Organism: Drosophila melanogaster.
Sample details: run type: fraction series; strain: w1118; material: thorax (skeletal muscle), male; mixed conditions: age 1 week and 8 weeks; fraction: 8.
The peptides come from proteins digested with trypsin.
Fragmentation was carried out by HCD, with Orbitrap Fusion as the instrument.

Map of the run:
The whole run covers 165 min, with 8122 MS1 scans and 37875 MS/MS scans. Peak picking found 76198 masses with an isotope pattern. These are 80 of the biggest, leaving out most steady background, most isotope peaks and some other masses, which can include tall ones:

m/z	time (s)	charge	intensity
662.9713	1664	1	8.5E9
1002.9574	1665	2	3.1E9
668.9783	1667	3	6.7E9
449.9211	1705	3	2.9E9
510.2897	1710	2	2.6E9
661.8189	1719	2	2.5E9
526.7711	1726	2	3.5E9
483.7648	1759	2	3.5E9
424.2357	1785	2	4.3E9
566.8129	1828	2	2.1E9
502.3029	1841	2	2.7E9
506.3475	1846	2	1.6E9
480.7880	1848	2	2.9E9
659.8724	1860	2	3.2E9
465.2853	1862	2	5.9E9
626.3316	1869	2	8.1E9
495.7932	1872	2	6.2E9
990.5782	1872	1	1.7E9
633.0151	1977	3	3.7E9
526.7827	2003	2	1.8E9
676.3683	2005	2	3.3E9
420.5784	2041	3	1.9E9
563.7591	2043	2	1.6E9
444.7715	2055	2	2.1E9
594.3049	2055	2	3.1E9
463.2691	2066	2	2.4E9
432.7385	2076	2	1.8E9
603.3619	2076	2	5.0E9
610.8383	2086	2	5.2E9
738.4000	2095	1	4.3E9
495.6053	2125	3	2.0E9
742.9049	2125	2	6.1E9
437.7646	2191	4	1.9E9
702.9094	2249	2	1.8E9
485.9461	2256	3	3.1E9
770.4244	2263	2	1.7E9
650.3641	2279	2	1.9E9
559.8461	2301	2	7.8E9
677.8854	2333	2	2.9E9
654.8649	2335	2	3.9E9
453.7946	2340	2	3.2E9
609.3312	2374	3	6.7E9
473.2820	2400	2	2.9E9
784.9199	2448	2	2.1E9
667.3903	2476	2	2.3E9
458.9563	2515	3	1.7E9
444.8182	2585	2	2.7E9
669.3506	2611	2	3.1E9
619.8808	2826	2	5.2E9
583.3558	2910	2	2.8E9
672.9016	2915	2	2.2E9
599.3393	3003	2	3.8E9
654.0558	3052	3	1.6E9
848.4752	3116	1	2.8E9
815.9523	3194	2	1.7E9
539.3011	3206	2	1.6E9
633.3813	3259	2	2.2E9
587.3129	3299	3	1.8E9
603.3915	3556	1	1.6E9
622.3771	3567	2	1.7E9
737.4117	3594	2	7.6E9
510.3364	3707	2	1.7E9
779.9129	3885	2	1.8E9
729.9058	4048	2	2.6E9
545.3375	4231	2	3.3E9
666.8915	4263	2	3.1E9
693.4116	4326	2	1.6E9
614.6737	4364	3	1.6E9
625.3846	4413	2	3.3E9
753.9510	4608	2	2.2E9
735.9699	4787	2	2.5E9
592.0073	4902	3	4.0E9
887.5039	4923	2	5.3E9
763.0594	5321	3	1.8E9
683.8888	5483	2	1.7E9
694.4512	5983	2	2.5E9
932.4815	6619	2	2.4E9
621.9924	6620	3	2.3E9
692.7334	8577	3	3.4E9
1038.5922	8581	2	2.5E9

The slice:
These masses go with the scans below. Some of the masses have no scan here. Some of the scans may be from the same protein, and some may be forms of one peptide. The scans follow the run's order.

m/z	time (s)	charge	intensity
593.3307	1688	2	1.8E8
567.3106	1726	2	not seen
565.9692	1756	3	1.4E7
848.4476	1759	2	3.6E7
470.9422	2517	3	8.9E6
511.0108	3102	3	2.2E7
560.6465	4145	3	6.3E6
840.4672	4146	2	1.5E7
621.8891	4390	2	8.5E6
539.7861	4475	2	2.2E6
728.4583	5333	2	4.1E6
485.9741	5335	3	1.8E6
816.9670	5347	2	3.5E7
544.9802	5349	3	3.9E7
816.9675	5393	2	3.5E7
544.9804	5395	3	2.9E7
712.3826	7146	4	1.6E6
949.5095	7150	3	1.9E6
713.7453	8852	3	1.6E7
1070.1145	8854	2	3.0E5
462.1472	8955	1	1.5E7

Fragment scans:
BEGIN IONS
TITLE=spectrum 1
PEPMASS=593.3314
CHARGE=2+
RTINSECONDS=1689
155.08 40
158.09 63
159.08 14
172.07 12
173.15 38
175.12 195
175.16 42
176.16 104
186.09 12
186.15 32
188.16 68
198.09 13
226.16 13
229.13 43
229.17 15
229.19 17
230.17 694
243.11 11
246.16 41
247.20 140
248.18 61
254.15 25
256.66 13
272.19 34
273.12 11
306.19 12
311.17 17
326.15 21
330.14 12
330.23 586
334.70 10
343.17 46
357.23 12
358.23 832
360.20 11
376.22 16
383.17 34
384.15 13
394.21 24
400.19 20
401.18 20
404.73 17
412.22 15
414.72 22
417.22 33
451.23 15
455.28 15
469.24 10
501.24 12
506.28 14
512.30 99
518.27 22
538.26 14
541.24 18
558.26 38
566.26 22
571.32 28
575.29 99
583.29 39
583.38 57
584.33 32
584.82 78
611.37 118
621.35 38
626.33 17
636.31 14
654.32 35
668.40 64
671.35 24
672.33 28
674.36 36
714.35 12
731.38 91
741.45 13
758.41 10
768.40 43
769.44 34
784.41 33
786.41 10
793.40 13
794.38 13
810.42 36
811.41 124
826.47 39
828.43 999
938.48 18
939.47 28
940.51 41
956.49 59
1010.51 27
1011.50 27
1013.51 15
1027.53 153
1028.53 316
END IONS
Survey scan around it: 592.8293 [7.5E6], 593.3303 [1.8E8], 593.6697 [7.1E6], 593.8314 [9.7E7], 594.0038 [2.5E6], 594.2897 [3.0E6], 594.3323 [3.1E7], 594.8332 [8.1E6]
Fragment assignments: 155.08 [internal-PG], 158.09 [y1-NH3], 159.08 [internal-GT], 172.07 [internal-GN], 175.12 [y1], 186.09 [internal-NA], 229.13 [y2-NH3], 230.17 [cleaved tag], 243.11 [internal-GNA], 246.16 [y2], 254.15 [internal-PGV], 273.12 [internal-TGN], 311.17 [internal-PGVG], 330.14 [internal-GTGN], 330.23 [a1], 343.17 [y3-NH3], 358.23 [b1], 360.20 [y3], 400.19 [y4-NH3], 412.22 [internal-PGVGT], 414.72 [y9²⁺], 417.22 [y4], 455.28 [b2], 469.24 [internal-PGVGTG], 501.24 [y5-NH3], 512.30 [b3], 518.27 [y5], 558.26 [y6-NH3], 575.29 [y6], 583.38 [a4], 584.33 [precursor-H2O²⁺], 584.82 [precursor-NH3²⁺], 611.37 [b4], 668.40 [b5], 674.36 [y7], 714.35 [y8-NH3], 731.38 [y8], 741.45 [a6], 769.44 [b6], 810.42 [y9-H2O], 811.41 [y9-NH3], 826.47 [b7], 828.43 [y9], 940.51 [b8]
Likeliest peptide: [TMT6plex]-QPGVGTGNAR
ID confidence: 0.99
From: LD34157p (Dmel\CG10184, Q9VCK6)

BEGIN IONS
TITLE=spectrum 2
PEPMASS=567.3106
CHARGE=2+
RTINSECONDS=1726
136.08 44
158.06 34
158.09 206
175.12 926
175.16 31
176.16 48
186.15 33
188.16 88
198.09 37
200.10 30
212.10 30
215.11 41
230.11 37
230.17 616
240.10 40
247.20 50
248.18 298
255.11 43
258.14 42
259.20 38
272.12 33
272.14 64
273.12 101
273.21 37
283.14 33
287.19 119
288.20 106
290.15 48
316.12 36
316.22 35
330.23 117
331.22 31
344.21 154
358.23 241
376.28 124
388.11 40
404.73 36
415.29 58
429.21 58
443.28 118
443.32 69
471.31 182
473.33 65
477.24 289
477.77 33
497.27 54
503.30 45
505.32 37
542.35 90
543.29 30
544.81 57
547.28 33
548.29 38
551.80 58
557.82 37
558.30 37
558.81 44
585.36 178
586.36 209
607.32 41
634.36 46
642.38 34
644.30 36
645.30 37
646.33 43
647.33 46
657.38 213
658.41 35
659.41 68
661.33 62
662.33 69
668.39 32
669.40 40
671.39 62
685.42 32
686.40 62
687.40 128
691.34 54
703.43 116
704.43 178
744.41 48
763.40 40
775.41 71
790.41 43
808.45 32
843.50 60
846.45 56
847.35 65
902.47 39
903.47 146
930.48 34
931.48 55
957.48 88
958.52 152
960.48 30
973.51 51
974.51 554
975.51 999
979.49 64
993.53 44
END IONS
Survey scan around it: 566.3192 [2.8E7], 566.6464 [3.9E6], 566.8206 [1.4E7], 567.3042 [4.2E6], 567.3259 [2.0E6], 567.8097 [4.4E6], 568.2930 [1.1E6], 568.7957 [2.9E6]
Fragment assignments: 158.09 [y1-NH3], 175.12 [y1], 215.11 [y2-NH3], 230.17 [cleaved tag], 272.14 [y3-NH3], 316.22 [a1], 344.21 [b1], 415.29 [a2], 443.28 [b2], 477.24 [y5], 542.35 [b3], 558.30 [precursor-H2O²⁺], 558.81 [precursor-H2O²⁺ 13C], 657.38 [b4], 691.34 [y7], 744.41 [b5], 790.41 [y8], 902.47 [b7]
Likeliest peptide: [TMT6plex]-NVVDSTGGR
ID confidence: 0.99
From: RNA helicase (l(2)37Cb, Q9VIZ3)

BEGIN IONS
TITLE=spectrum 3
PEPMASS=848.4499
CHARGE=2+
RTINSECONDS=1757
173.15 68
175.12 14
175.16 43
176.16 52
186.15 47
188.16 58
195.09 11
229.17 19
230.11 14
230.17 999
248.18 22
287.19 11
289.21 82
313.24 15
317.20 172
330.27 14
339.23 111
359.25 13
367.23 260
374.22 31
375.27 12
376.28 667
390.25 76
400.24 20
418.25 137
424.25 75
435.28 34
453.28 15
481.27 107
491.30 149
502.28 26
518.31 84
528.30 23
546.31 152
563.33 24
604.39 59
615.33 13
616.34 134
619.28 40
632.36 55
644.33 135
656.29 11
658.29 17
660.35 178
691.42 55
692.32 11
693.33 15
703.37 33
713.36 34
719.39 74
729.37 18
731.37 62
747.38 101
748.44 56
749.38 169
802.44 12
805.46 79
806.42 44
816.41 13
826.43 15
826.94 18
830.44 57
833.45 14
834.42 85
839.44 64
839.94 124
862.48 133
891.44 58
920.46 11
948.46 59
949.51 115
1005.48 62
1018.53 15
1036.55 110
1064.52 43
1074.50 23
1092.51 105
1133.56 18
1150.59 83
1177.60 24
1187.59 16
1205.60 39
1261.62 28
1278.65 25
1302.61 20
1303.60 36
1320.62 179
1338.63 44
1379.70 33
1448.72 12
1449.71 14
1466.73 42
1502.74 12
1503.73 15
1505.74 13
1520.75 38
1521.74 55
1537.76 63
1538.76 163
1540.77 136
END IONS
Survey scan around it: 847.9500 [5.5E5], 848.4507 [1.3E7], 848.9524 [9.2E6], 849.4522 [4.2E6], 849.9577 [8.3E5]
Fragment assignments: 230.11 [internal-TQ], 230.17 [cleaved tag], 289.21 [a1], 317.20 [b1], 359.25 [y1-NH3], 376.28 [y1], 390.25 [a2], 400.24 [b2-H2O], 418.25 [b2], 491.30 [y2], 518.31 [a3], 528.30 [b3-H2O], 546.31 [b3], 604.39 [y3], 632.36 [a4], 660.35 [b4], 691.42 [y4], 719.39 [a5], 729.37 [b5-H2O], 747.38 [b5], 748.44 [y5], 805.46 [y6], 806.42 [a6], 816.41 [b6-H2O], 834.42 [b6], 839.44 [precursor-H2O²⁺], 839.94 [precursor-NH3²⁺], 862.48 [y7], 891.44 [b7], 920.46 [a8], 948.46 [b8], 949.51 [y8], 1005.48 [b9], 1018.53 [y9-H2O], 1036.55 [y9], 1064.52 [a10], 1074.50 [b10-H2O], 1092.51 [b10], 1133.56 [y10-NH3], 1150.59 [y10], 1177.60 [a11], 1187.59 [b11-H2O], 1205.60 [b11], 1261.62 [y11-NH3], 1278.65 [y11], 1302.61 [b12-H2O], 1303.60 [b12-NH3], 1320.62 [b12], 1379.70 [y12]
Likeliest peptide: [TMT6plex]-STQNSSGGGSIDK[TMT6plex]
ID confidence: 0.99
From: Protein sarah (sra, Q9XZL8)

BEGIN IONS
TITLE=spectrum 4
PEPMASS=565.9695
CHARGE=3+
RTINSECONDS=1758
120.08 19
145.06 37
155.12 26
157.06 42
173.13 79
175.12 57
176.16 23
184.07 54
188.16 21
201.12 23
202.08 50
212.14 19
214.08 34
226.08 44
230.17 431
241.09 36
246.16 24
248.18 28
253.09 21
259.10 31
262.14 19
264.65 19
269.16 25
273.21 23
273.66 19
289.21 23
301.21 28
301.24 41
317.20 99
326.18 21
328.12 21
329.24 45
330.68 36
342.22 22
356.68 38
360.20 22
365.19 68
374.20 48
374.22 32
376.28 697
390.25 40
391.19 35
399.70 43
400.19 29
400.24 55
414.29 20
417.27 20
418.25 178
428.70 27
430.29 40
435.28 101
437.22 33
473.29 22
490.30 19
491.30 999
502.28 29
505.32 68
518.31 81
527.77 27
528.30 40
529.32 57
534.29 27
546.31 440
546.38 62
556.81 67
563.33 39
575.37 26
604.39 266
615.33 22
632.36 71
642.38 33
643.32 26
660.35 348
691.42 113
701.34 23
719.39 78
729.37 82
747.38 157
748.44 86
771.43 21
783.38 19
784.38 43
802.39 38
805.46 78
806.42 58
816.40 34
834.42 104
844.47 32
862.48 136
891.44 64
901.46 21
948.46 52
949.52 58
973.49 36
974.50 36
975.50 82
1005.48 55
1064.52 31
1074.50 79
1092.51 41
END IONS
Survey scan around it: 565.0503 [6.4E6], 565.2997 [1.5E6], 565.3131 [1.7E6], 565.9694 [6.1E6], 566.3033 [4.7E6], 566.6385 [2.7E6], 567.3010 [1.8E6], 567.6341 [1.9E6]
Same neutral mass as scan 3, at another charge and at about the same time. Recurring here: scan 3's y1, y2, y3, y4, y5, y6, y7 and y8.
Fragment assignments: 145.06 [internal-SG], 173.13 [internal-SI-CO], 184.07 [internal-NS-H2O], 201.12 [internal-SI], 202.08 [internal-NS], 230.17 [cleaved tag], 246.16 [y2²⁺], 259.10 [internal-SGGG], 289.21 [a1], 317.20 [b1], 376.28 [y1], 390.25 [a2], 400.24 [b2-H2O], 418.25 [b2], 473.29 [y2-H2O], 491.30 [y2], 518.31 [a3], 528.30 [b3-H2O], 546.31 [b3], 604.39 [y3], 632.36 [a4], 643.32 [b4-NH3], 660.35 [b4], 691.42 [y4], 719.39 [a5], 729.37 [b5-H2O], 747.38 [b5], 748.44 [y5], 805.46 [y6], 806.42 [a6], 816.40 [b6-H2O], 834.42 [b6], 844.47 [y7-H2O], 862.48 [y7], 891.44 [b7], 948.46 [b8], 949.52 [y8], 1005.48 [b9], 1064.52 [a10], 1074.50 [b10-H2O], 1092.51 [b10]
Likeliest peptide: [TMT6plex]-STQNSSGGGSIDK[TMT6plex]
ID confidence: 0.99
From: Protein sarah (sra, Q9XZL8)

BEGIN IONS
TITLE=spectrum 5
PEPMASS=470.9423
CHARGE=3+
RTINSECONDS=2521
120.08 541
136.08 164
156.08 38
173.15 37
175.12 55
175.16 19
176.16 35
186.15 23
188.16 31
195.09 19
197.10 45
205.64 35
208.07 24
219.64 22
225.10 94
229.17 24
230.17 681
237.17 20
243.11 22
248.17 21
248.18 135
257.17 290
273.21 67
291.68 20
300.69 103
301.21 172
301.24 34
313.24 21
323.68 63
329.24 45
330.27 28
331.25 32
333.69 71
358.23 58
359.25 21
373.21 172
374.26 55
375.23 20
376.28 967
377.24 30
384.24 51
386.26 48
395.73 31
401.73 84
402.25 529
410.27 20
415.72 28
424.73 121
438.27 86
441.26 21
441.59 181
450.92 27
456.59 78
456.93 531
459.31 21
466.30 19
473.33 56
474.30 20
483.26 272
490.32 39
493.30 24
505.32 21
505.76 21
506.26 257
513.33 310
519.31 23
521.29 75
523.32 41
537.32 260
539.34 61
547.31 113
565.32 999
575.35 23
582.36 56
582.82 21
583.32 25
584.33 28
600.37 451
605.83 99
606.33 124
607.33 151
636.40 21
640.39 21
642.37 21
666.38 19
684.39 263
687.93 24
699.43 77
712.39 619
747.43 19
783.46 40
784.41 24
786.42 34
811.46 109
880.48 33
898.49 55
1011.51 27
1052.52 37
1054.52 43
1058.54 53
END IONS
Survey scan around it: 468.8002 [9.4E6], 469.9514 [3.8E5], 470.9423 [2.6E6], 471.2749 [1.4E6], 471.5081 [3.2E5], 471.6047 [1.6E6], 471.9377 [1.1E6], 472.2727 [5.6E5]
Fragment assignments: 120.08 [imm(F)], 136.08 [imm(Y)], 197.10 [internal-SH-CO], 225.10 [internal-SH], 230.17 [cleaved tag], 257.17 [y2²⁺], 273.21 [a1], 291.68 [y3-H2O²⁺], 300.69 [y3²⁺], 301.21 [b1], 359.25 [y1-NH3], 374.26 [a2], 376.28 [y1], 384.24 [b2-H2O], 402.25 [b2], 513.33 [y2], 537.32 [a3], 547.31 [b3-H2O], 565.32 [b3], 582.36 [y3-H2O], 600.37 [y3], 684.39 [a4], 699.43 [y4], 712.39 [b4], 783.46 [a5], 811.46 [b5], 880.48 [b6-H2O], 898.49 [b6]
Likeliest peptide: [TMT6plex]-ATYFVSHK[TMT6plex]
ID confidence: 0.99
From: RE22242p (serp, Q86P23)

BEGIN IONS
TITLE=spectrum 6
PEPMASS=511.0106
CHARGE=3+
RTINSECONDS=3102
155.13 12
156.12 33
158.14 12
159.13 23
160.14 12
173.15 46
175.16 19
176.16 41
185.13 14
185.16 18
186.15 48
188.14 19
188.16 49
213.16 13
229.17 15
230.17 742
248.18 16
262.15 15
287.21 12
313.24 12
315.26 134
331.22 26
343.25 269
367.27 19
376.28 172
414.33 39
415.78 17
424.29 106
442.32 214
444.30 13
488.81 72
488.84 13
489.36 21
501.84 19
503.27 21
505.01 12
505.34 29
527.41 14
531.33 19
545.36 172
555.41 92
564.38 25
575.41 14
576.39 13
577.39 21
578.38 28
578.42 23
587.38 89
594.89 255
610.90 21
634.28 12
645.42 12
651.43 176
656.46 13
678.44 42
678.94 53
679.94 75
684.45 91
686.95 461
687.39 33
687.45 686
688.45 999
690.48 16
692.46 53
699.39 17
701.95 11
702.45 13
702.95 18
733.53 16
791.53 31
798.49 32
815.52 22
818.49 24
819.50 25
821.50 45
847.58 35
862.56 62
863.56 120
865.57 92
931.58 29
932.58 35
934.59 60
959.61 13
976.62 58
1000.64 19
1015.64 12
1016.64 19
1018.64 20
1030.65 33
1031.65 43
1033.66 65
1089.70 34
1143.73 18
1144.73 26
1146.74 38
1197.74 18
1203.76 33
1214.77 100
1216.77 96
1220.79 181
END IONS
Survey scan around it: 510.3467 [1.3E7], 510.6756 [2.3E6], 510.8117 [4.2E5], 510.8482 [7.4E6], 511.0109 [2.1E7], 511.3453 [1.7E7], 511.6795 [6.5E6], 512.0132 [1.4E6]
Fragment assignments: 230.17 [cleaved tag], 315.26 [a1], 343.25 [b1], 367.27 [y2²⁺], 376.28 [y1], 414.33 [a2], 415.78 [y3-NH3²⁺], 424.29 [y3²⁺], 442.32 [b2], 488.81 [y4²⁺], 505.01 [precursor-H2O³⁺], 505.34 [precursor-NH3³⁺], 527.41 [a3], 545.36 [y5²⁺], 555.41 [b3], 578.38 [b6²⁺], 594.89 [y6²⁺], 656.46 [a4], 684.45 [b4], 733.53 [y2], 798.49 [b5], 847.58 [y3], 976.62 [y4], 1089.70 [y5]
Likeliest peptide: [TMT6plex]-LVIENK[TMT6plex]K[TMT6plex]
ID confidence: 0.99
From: LYR motif-containing protein 4 homolog (bcn92, O46098)

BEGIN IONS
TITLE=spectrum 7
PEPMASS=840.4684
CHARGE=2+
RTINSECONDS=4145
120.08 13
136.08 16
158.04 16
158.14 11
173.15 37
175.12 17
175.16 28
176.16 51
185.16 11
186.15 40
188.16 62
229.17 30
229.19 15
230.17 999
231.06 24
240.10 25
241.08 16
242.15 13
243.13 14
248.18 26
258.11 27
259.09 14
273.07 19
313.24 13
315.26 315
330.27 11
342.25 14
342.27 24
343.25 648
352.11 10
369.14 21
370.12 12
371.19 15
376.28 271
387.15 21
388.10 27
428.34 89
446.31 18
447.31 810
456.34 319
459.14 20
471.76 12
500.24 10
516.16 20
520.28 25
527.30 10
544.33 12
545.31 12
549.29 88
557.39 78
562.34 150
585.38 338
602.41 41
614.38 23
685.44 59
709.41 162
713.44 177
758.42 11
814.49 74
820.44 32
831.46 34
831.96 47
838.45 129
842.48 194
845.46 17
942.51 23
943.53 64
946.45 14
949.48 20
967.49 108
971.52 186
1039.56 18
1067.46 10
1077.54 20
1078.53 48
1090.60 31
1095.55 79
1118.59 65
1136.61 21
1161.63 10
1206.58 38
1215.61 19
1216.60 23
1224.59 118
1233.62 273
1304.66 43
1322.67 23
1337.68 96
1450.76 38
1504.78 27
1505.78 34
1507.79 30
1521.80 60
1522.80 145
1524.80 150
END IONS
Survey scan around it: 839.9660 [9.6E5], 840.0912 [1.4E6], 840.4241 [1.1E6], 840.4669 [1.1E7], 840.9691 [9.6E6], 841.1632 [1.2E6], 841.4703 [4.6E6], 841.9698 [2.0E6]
Fragment assignments: 120.08 [imm(F)], 230.17 [cleaved tag], 240.10 [internal-EQ-H2O], 241.08 [internal-EE-H2O], 243.13 [internal-IE], 258.11 [internal-EQ], 259.09 [internal-EE], 315.26 [a1], 343.25 [b1], 369.14 [internal-EQE-H2O], 371.19 [internal-IEQ], 376.28 [y1], 387.15 [internal-EQE], 428.34 [a2], 447.31 [y2], 456.34 [b2], 500.24 [internal-IEQE], 544.33 [y3-H2O], 545.31 [y3-NH3], 557.39 [a3], 562.34 [y3], 585.38 [b3], 685.44 [a4], 709.41 [y4], 713.44 [b4], 814.49 [a5], 820.44 [y5-H2O], 831.46 [precursor-H2O²⁺], 831.96 [precursor-NH3²⁺], 838.45 [y5], 842.48 [b5], 943.53 [a6], 949.48 [y6-H2O], 967.49 [y6], 971.52 [b6], 1077.54 [y7-H2O], 1078.53 [y7-NH3], 1090.60 [a7], 1095.55 [y7], 1118.59 [b7], 1206.58 [y8-H2O], 1215.61 [b8-H2O], 1216.60 [b8-NH3], 1224.59 [y8], 1233.62 [b8], 1304.66 [b9], 1337.68 [y9]
Likeliest peptide: [TMT6plex]-LIEQEEFDAK[TMT6plex]
ID confidence: 0.99
From: MMS19 nucleotide excision repair protein (Mms19, Q95U54)

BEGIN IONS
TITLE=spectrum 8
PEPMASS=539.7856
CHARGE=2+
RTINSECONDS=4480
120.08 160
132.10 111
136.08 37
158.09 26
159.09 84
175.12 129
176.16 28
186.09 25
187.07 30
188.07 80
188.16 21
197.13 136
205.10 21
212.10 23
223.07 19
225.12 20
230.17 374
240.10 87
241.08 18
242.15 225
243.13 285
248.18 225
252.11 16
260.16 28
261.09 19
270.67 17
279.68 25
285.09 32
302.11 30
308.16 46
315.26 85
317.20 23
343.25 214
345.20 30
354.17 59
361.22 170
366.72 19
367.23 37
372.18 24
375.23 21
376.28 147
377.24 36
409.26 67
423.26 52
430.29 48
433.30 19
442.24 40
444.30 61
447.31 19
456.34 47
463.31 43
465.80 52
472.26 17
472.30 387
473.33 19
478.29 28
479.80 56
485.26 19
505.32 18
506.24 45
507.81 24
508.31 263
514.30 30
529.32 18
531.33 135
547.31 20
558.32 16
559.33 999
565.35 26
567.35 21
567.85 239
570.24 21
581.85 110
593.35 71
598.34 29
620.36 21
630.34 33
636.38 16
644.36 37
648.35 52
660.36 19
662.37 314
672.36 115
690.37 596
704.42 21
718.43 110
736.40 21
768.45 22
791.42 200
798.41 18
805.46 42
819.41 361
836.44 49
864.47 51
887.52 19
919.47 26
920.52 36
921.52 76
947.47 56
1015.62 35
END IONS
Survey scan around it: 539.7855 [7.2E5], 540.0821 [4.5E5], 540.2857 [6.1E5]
Fragment assignments: 132.10 [y1], 230.17 [cleaved tag], 242.15 [y2-H2O], 243.13 [y2-NH3], 260.16 [y2], 315.26 [a1], 343.25 [b1], 372.18 [y3-NH3], 444.30 [a2], 472.30 [b2], 531.33 [a3], 559.33 [b3], 662.37 [a4], 672.36 [b4-H2O], 690.37 [b4], 791.42 [a5], 819.41 [b5], 919.47 [a6], 947.47 [b6]
Likeliest peptide: [TMT6plex]-LESMEQL
ID confidence: 0.80
Runners-up: something else (prob. 0.20)
From: LD24646p (pch2, Q8SX76), if the peptide is right
Looks chimeric with: [TMT6plex]-LLFDSVR (2+, m/z 539.83): 175.12 [y1], 361.22 [y3], 456.34 [b2], 718.43 [b4], 736.40 [y6], 805.46 [b5]

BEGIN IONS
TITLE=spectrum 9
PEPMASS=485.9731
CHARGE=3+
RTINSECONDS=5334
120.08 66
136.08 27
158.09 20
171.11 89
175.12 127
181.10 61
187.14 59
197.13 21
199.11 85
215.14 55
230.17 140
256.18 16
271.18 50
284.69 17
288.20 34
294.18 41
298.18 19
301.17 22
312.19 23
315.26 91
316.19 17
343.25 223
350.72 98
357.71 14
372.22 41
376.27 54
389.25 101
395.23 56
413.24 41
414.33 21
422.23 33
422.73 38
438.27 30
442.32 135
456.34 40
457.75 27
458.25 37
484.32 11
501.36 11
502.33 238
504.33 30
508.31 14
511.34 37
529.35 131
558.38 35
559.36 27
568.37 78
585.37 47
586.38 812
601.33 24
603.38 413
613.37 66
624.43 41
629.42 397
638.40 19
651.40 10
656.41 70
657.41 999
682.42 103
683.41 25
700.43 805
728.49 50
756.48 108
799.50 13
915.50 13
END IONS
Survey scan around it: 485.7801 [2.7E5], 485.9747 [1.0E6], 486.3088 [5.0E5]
Fragment assignments: 158.09 [y1-NH3], 171.11 [internal-AV], 175.12 [y1], 181.10 [internal-PT-H2O], 187.14 [internal-TL-CO], 197.13 [internal-VP], 199.11 [internal-PT], 215.14 [internal-TL], 230.17 [cleaved tag], 271.18 [y2-NH3], 288.20 [y2], 294.18 [internal-PTL-H2O], 298.18 [internal-VPT], 312.19 [internal-PTL], 315.26 [a1], 316.19 [internal-TLT], 343.25 [b1], 350.72 [y6²⁺], 372.22 [y3-NH3], 389.25 [y3], 413.24 [internal-PTLT], 414.33 [a2], 442.32 [b2], 484.32 [y4-H2O], 501.36 [a3], 502.33 [y4], 511.34 [b3-H2O], 529.35 [b3], 558.38 [a4], 568.37 [b4-H2O], 585.37 [y5-H2O], 586.38 [b4], 603.38 [y5], 629.42 [a5], 657.41 [b5], 682.42 [y6-H2O], 683.41 [y6-NH3], 700.43 [y6], 728.49 [a6], 756.48 [b6], 799.50 [y7]
Likeliest peptide: [TMT6plex]-IVSGAVPTLTIR
ID confidence: 0.99
From: Protein bark beetle (bark, M9NDE3)

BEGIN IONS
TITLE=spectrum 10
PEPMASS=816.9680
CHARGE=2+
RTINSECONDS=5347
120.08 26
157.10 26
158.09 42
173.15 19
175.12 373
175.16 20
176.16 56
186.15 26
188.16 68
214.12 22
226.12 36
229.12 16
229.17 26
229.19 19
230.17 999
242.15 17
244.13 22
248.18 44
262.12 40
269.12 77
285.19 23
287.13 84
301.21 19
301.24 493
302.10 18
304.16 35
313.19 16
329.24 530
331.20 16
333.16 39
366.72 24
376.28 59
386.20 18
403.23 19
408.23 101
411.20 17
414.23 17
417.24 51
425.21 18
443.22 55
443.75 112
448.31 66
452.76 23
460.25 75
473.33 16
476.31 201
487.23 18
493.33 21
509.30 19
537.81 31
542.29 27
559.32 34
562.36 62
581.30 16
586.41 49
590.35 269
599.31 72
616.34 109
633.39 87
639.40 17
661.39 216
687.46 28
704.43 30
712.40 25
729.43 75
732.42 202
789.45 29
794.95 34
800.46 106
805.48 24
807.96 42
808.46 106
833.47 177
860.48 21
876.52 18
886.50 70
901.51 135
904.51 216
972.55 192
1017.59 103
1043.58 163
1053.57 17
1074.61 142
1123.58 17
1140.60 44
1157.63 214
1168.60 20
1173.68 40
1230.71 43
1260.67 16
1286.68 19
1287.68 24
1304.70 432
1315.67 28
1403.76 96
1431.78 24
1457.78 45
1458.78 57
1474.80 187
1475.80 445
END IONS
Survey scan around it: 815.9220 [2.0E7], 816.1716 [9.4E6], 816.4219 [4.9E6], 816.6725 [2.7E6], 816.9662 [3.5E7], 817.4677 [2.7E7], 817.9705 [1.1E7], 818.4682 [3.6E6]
Fragment assignments: 120.08 [imm(F)], 157.10 [internal-GV], 158.09 [y1-NH3], 175.12 [y1], 214.12 [internal-GVG], 226.12 [internal-AAT-H2O], 229.12 [internal-VE], 230.17 [cleaved tag], 242.15 [internal-ALG], 244.13 [internal-AAT], 262.12 [internal-FN], 287.13 [y2-NH3], 301.24 [a1], 304.16 [y2], 313.19 [internal-GVGV], 329.24 [b1], 333.16 [internal-FNA], 386.20 [y3-NH3], 403.23 [y3], 443.22 [y4-NH3], 448.31 [a2], 460.25 [y4], 476.31 [b2], 542.29 [y5-NH3], 559.32 [y5], 562.36 [a3], 590.35 [b3], 599.31 [y6-NH3], 616.34 [y6], 633.39 [a4], 661.39 [b4], 704.43 [a5], 712.40 [y7-NH3], 729.43 [y7], 732.42 [b5], 800.46 [y8], 805.48 [a6], 807.96 [precursor-H2O²⁺], 808.46 [precursor-NH3²⁺], 833.47 [b6], 876.52 [a7], 886.50 [b7-H2O], 901.51 [y9], 904.51 [b7], 972.55 [y10], 1017.59 [b8], 1043.58 [y11], 1074.61 [b9], 1140.60 [y12-NH3], 1157.63 [y12], 1173.68 [b10], 1230.71 [b11], 1286.68 [y13-H2O], 1287.68 [y13-NH3], 1304.70 [y13]
Likeliest peptide: [TMT6plex]-VFNAATALGVGVER
ID confidence: 0.99
From: LD34157p (Dmel\CG10184, Q9VCK6)

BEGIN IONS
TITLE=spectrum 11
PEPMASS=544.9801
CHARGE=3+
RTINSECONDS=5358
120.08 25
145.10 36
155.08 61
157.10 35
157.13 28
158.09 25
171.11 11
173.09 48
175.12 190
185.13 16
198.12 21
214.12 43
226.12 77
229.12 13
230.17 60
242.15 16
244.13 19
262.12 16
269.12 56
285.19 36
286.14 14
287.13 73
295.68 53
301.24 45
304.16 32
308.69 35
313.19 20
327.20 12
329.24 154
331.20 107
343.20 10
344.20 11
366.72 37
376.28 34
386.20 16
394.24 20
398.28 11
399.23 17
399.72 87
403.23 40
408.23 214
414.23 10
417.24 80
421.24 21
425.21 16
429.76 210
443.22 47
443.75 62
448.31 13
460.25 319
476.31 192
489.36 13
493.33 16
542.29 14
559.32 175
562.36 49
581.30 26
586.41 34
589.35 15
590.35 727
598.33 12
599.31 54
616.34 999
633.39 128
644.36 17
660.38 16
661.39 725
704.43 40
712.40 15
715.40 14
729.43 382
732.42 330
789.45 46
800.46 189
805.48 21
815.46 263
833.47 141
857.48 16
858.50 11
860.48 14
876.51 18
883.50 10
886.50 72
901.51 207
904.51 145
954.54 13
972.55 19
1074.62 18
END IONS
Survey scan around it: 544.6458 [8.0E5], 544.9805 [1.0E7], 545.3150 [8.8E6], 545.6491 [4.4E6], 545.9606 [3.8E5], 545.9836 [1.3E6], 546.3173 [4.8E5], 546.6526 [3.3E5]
The same neutral mass as scan 10, in a different charge state and at about the same time. Recurring here: that scan's y3, y4, y5, y6, y7, y8, y9 and y10.
Fragment assignments: 120.08 [imm(F)], 145.10 [internal-AT-CO], 155.08 [internal-AT-H2O], 157.10 [internal-GV], 157.13 [internal-AL-CO], 158.09 [y1-NH3], 171.11 [internal-LG], 173.09 [internal-AT], 175.12 [y1], 185.13 [internal-AL], 214.12 [internal-GVG], 226.12 [internal-AAT-H2O], 229.12 [internal-VE], 230.17 [cleaved tag], 242.15 [internal-ALG], 244.13 [internal-AAT], 262.12 [internal-FN], 286.14 [internal-GVE], 287.13 [y2-NH3], 301.24 [a1], 304.16 [y2], 313.19 [internal-GVGV], 327.20 [internal-LGVG], 329.24 [b1], 343.20 [internal-TALG], 386.20 [y3-NH3], 403.23 [y3], 443.22 [y4-NH3], 448.31 [a2], 460.25 [y4], 476.31 [b2], 542.29 [y5-NH3], 559.32 [y5], 562.36 [a3], 590.35 [b3], 598.33 [y6-H2O], 599.31 [y6-NH3], 616.34 [y6], 633.39 [a4], 644.36 [b4-NH3], 661.39 [b4], 704.43 [a5], 712.40 [y7-NH3], 715.40 [b5-NH3], 729.43 [y7], 732.42 [b5], 800.46 [y8], 805.48 [a6], 815.46 [b6-H2O], 833.47 [b6], 876.51 [a7], 883.50 [y9-H2O], 886.50 [b7-H2O], 901.51 [y9], 904.51 [b7], 954.54 [y10-H2O], 972.55 [y10], 1074.62 [b9]
Likeliest peptide: [TMT6plex]-VFNAATALGVGVER
ID confidence: 0.99
From: LD34157p (Dmel\CG10184, Q9VCK6)

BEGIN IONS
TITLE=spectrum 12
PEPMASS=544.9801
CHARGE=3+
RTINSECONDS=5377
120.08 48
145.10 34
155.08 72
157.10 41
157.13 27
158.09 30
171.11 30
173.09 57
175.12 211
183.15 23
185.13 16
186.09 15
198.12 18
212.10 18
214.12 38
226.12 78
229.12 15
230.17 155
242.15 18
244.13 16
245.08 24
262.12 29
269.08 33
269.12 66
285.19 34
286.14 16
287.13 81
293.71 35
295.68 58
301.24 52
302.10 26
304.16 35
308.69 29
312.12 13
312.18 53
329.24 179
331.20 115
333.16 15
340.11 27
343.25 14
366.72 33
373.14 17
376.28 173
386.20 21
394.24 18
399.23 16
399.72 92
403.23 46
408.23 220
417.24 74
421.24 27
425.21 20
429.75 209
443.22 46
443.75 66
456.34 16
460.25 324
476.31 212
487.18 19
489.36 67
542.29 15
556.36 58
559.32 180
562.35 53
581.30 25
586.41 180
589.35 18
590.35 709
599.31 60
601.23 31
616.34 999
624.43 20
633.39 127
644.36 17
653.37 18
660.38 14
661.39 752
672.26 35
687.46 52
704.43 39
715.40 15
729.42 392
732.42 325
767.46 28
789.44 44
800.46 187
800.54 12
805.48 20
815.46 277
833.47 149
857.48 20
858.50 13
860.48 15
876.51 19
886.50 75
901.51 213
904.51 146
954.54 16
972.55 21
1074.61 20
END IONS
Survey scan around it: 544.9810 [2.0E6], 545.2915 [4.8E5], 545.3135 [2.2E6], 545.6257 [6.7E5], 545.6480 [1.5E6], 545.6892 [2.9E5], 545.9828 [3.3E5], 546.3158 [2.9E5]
The same precursor as scan 11 and at about the same time. Shared peaks include that scan's y3, y4, y5, y6, y7, y8, y9 and y10.
Fragment assignments: 120.08 [imm(F)], 145.10 [internal-AT-CO], 155.08 [internal-AT-H2O], 157.10 [internal-GV], 157.13 [internal-AL-CO], 158.09 [y1-NH3], 171.11 [internal-LG], 173.09 [internal-AT], 175.12 [y1], 185.13 [internal-AL], 186.09 [internal-NA], 214.12 [internal-GVG], 226.12 [internal-AAT-H2O], 229.12 [internal-VE], 230.17 [cleaved tag], 242.15 [internal-ALG], 244.13 [internal-AAT], 262.12 [internal-FN], 286.14 [internal-GVE], 287.13 [y2-NH3], 301.24 [a1], 304.16 [y2], 329.24 [b1], 333.16 [internal-FNA], 386.20 [y3-NH3], 403.23 [y3], 443.22 [y4-NH3], 460.25 [y4], 476.31 [b2], 542.29 [y5-NH3], 559.32 [y5], 562.35 [a3], 590.35 [b3], 599.31 [y6-NH3], 616.34 [y6], 633.39 [a4], 644.36 [b4-NH3], 661.39 [b4], 704.43 [a5], 715.40 [b5-NH3], 729.42 [y7], 732.42 [b5], 800.46 [y8], 805.48 [a6], 815.46 [b6-H2O], 833.47 [b6], 876.51 [a7], 886.50 [b7-H2O], 901.51 [y9], 904.51 [b7], 954.54 [y10-H2O], 972.55 [y10], 1074.61 [b9]
Likeliest peptide: [TMT6plex]-VFNAATALGVGVER
ID confidence: 0.99
From: LD34157p (Dmel\CG10184, Q9VCK6)

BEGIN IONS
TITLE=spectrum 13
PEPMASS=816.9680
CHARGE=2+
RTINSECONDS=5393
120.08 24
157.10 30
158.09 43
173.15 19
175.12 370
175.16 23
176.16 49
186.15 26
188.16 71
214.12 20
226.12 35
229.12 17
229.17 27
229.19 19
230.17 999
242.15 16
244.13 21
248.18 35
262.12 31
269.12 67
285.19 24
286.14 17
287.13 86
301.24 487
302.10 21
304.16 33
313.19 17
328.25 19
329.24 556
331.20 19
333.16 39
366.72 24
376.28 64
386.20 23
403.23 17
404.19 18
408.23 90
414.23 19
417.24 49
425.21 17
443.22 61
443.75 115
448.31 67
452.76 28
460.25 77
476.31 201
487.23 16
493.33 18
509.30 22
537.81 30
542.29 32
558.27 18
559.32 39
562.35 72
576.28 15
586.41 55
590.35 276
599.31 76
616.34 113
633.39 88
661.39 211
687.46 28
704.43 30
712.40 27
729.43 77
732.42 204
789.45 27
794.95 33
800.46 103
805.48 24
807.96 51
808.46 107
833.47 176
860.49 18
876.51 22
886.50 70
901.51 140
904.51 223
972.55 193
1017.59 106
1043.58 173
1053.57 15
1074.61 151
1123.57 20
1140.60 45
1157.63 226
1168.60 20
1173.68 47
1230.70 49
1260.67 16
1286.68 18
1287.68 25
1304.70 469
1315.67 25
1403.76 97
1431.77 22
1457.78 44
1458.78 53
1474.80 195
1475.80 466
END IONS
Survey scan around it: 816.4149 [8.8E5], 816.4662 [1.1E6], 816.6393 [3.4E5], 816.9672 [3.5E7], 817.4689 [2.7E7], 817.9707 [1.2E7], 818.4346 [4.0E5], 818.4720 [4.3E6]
The same precursor as scan 10. The peaks in common include that scan's y6, y7, y8, y9, y10, y11, y12 and y13.
Fragment assignments: 120.08 [imm(F)], 157.10 [internal-GV], 158.09 [y1-NH3], 175.12 [y1], 214.12 [internal-GVG], 226.12 [internal-AAT-H2O], 229.12 [internal-VE], 230.17 [cleaved tag], 242.15 [internal-ALG], 244.13 [internal-AAT], 262.12 [internal-FN], 286.14 [internal-GVE], 287.13 [y2-NH3], 301.24 [a1], 304.16 [y2], 313.19 [internal-GVGV], 329.24 [b1], 333.16 [internal-FNA], 386.20 [y3-NH3], 403.23 [y3], 404.19 [internal-FNAA], 443.22 [y4-NH3], 448.31 [a2], 460.25 [y4], 476.31 [b2], 542.29 [y5-NH3], 559.32 [y5], 562.35 [a3], 590.35 [b3], 599.31 [y6-NH3], 616.34 [y6], 633.39 [a4], 661.39 [b4], 704.43 [a5], 712.40 [y7-NH3], 729.43 [y7], 732.42 [b5], 800.46 [y8], 805.48 [a6], 807.96 [precursor-H2O²⁺], 808.46 [precursor-NH3²⁺], 833.47 [b6], 876.51 [a7], 886.50 [b7-H2O], 901.51 [y9], 904.51 [b7], 972.55 [y10], 1017.59 [b8], 1043.58 [y11], 1074.61 [b9], 1140.60 [y12-NH3], 1157.63 [y12], 1173.68 [b10], 1230.70 [b11], 1286.68 [y13-H2O], 1287.68 [y13-NH3], 1304.70 [y13]
Likeliest peptide: [TMT6plex]-VFNAATALGVGVER
ID confidence: 0.99
From: LD34157p (Dmel\CG10184, Q9VCK6)

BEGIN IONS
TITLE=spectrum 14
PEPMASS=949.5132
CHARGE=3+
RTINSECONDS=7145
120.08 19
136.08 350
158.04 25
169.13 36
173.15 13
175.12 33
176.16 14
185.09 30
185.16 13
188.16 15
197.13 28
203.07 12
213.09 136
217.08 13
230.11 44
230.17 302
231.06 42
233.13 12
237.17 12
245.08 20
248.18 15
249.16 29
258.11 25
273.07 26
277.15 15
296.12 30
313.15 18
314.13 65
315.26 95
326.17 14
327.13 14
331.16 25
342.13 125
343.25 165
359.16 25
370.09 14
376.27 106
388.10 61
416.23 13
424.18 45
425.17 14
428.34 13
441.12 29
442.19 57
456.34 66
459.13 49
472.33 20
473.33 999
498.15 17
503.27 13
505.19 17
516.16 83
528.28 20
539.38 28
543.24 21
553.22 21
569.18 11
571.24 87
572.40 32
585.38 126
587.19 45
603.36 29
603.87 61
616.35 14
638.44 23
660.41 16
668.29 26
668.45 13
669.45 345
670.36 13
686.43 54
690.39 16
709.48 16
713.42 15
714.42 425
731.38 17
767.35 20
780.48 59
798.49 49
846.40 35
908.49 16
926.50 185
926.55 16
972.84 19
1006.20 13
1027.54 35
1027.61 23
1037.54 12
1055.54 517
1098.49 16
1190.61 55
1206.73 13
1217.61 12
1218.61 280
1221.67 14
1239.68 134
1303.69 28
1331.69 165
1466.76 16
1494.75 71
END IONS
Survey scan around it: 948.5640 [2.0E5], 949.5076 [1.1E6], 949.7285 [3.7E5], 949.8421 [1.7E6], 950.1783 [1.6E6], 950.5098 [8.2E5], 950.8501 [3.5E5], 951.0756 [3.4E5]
Fragment assignments: 136.08 [imm(Y)], 169.13 [internal-PV-CO], 185.09 [internal-PD-CO], 197.13 [internal-PV], 213.09 [internal-PD], 217.08 [internal-DT], 230.11 [internal-TQ], 230.17 [cleaved tag], 237.17 [y2²⁺], 245.08 [internal-DE], 249.16 [internal-YL-CO], 258.11 [internal-QE], 277.15 [internal-YL], 296.12 [internal-PDT-H2O], 314.13 [internal-PDT], 315.26 [a1], 326.17 [internal-IPD], 342.13 [internal-EPD], 343.25 [b1], 359.16 [internal-TQE], 376.27 [y1], 428.34 [a2], 442.19 [internal-PDTQ], 456.34 [b2], 473.33 [y2], 505.19 [internal-PDEY], 571.24 [internal-PDTQE], 572.40 [y3], 585.38 [b3], 668.29 [internal-PDTQEP], 669.45 [y4], 686.43 [a4], 714.42 [b4], 780.48 [y5-H2O], 798.49 [y5], 908.49 [b6-H2O], 926.50 [b6], 926.55 [y6], 1027.54 [a7], 1027.61 [y7], 1037.54 [b7-H2O], 1055.54 [b7], 1190.61 [a8], 1218.61 [b8], 1221.67 [y9-H2O], 1239.68 [y9], 1303.69 [a9], 1331.69 [b9], 1466.76 [a10], 1494.75 [b10]
Likeliest peptide: [TMT6plex]-LLEEPDEYLYIPDTQEPVPK[TMT6plex]
ID confidence: 0.99
From: Rab3 GTPase-activating protein catalytic subunit (Rab3GAP1, Q9VQ26)

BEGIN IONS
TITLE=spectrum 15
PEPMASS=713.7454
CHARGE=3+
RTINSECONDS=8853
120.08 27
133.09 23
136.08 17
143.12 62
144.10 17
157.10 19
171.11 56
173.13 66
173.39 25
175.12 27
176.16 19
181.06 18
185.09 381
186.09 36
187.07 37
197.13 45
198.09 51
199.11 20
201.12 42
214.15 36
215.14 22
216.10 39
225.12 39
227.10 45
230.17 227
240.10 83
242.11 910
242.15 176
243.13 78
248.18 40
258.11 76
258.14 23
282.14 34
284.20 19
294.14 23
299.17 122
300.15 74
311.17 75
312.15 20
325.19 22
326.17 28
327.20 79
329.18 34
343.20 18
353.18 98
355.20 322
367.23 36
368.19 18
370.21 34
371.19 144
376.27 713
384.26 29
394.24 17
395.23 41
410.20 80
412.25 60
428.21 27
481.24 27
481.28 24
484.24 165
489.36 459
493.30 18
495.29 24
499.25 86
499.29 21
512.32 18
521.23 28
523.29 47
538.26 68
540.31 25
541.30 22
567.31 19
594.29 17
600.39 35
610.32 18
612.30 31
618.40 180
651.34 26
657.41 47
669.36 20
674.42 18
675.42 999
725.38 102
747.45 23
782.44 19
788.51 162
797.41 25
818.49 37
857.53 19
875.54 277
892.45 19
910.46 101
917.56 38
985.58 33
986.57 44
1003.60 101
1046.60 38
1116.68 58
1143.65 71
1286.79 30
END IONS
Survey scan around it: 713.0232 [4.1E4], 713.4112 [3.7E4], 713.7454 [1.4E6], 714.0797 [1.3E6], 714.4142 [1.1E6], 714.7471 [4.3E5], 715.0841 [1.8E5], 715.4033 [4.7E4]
Fragment assignments: 143.12 [internal-GL-CO], 157.10 [a2], 171.11 [internal-GL], 173.13 [internal-SL-CO], 185.09 [b2], 186.09 [internal-QG], 187.07 [internal-GE], 198.09 [internal-QS-H2O], 201.12 [internal-SL], 214.15 [internal-QL-CO], 215.14 [internal-LE-CO], 216.10 [internal-QS], 225.12 [internal-LE-H2O], 230.17 [cleaved tag], 240.10 [internal-EQ-H2O], 242.11 [b3], 242.15 [internal-QL], 243.13 [internal-LE], 258.11 [internal-EQ], 258.14 [internal-SLG], 282.14 [internal-GLE-H2O], 284.20 [internal-GLL], 299.17 [internal-LQG], 300.15 [internal-GLE], 311.17 [internal-LQS-H2O], 327.20 [a4], 329.18 [internal-LQS], 353.18 [internal-LEQ-H2O], 355.20 [b4], 370.21 [internal-QLQ], 371.19 [internal-LEQ], 376.27 [y1], 412.25 [internal-LQGL], 428.21 [internal-GLEQ], 484.24 [b5], 489.36 [y2], 493.30 [y7-H2O²⁺], 499.25 [internal-EQLQ], 594.29 [b6-H2O], 600.39 [y3-H2O], 612.30 [b6], 618.40 [y3], 657.41 [y4-H2O], 675.42 [y4], 725.38 [b7], 788.51 [y5], 857.53 [y6-H2O], 875.54 [y6], 892.45 [b9-H2O], 910.46 [b9], 985.58 [y7-H2O], 986.57 [y7-NH3], 1003.60 [y7], 1116.68 [y8], 1286.79 [y10]
Likeliest peptide: [Acetyl]-AAGLEQLQGLLQSLGELK[TMT6plex]
ID confidence: 0.99
From: Reticulon-like protein (Rtnl1-RD, C6TP45)

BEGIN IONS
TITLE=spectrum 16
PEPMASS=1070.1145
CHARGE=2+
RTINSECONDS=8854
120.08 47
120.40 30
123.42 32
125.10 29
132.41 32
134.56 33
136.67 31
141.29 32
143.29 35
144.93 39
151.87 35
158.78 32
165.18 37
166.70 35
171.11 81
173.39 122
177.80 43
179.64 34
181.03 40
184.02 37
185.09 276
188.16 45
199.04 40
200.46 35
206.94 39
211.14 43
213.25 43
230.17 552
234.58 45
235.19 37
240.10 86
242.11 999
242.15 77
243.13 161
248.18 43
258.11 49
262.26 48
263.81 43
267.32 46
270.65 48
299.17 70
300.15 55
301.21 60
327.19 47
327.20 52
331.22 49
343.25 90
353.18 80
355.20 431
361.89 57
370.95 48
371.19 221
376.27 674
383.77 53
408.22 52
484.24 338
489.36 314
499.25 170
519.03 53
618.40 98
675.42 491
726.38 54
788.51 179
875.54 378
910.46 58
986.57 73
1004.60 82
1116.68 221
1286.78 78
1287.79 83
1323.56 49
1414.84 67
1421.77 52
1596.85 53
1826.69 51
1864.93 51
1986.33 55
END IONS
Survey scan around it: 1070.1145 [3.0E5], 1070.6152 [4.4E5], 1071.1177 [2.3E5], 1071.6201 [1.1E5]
The same neutral mass as scan 15, at another charge and at about the same time. The peaks in common include scan 15's y1, y2, y3, y4, y5, y6, y8 and y10.
Fragment assignments: 171.11 [internal-GL], 185.09 [b2], 230.17 [cleaved tag], 240.10 [internal-EQ-H2O], 242.11 [b3], 242.15 [internal-QL], 243.13 [internal-LE], 258.11 [internal-EQ], 299.17 [internal-LQG], 300.15 [internal-GLE], 327.20 [a4], 353.18 [internal-LEQ-H2O], 355.20 [b4], 371.19 [internal-LEQ], 376.27 [y1], 484.24 [b5], 489.36 [y2], 499.25 [internal-EQLQ], 618.40 [y3], 675.42 [y4], 788.51 [y5], 875.54 [y6], 910.46 [b9], 986.57 [y7-NH3], 1116.68 [y8], 1286.78 [y10], 1287.79 [y10 13C], 1414.84 [y11]
Likeliest peptide: [Acetyl]-AAGLEQLQGLLQSLGELK[TMT6plex]
ID confidence: 0.99
From: Reticulon-like protein (Rtnl1-RD, C6TP45)

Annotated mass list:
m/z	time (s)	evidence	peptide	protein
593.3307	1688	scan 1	[TMT6plex]-QPGVGTGNAR	LD34157p (Q9VCK6)
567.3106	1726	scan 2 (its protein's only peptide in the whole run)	[TMT6plex]-NVVDSTGGR	l(2)37Cb (rests on one peptide)
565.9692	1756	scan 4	[TMT6plex]-STQNSSGGGSIDK[TMT6plex]	sra
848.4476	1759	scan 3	[TMT6plex]-STQNSSGGGSIDK[TMT6plex]	sra
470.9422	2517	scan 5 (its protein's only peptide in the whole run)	[TMT6plex]-ATYFVSHK[TMT6plex]	serp (rests on one peptide)
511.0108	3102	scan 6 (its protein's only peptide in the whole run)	[TMT6plex]-LVIENK[TMT6plex]K[TMT6plex]	bcn92 (rests on one peptide)
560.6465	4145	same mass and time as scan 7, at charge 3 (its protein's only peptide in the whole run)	[TMT6plex]-LIEQEEFDAK[TMT6plex]	Mms19 (rests on one peptide)
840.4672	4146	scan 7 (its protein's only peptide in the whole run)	[TMT6plex]-LIEQEEFDAK[TMT6plex]	Mms19 (rests on one peptide)
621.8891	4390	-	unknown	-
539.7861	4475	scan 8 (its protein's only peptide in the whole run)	[TMT6plex]-LESMEQL (uncertain)	pch2, if the peptide is right (rests on one peptide)
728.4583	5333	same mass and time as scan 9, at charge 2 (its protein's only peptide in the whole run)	[TMT6plex]-IVSGAVPTLTIR	bark (rests on one peptide)
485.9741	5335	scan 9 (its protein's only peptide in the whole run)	[TMT6plex]-IVSGAVPTLTIR	bark (rests on one peptide)
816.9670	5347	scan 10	[TMT6plex]-VFNAATALGVGVER	LD34157p (Q9VCK6)
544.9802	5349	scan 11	[TMT6plex]-VFNAATALGVGVER	LD34157p (Q9VCK6)
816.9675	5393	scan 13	[TMT6plex]-VFNAATALGVGVER	LD34157p (Q9VCK6)
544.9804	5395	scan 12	[TMT6plex]-VFNAATALGVGVER	LD34157p (Q9VCK6)
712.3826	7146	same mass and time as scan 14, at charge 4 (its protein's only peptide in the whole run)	[TMT6plex]-LLEEPDEYLYIPDTQEPVPK[TMT6plex]	Rab3GAP1 (rests on one peptide)
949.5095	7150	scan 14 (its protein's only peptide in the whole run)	[TMT6plex]-LLEEPDEYLYIPDTQEPVPK[TMT6plex]	Rab3GAP1 (rests on one peptide)
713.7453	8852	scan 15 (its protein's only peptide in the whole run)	[Acetyl]-AAGLEQLQGLLQSLGELK[TMT6plex]	Rtnl1-RD (rests on one peptide)
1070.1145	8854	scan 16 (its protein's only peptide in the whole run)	[Acetyl]-AAGLEQLQGLLQSLGELK[TMT6plex]	Rtnl1-RD (rests on one peptide)
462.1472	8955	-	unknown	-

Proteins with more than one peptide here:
- Scans 1, 10, 11, 12 and 13: 2 peptides of LD34157p (Dmel\CG10184, Q9VCK6). These scans cover residues 167-176 and 186-199 of its 383 residues.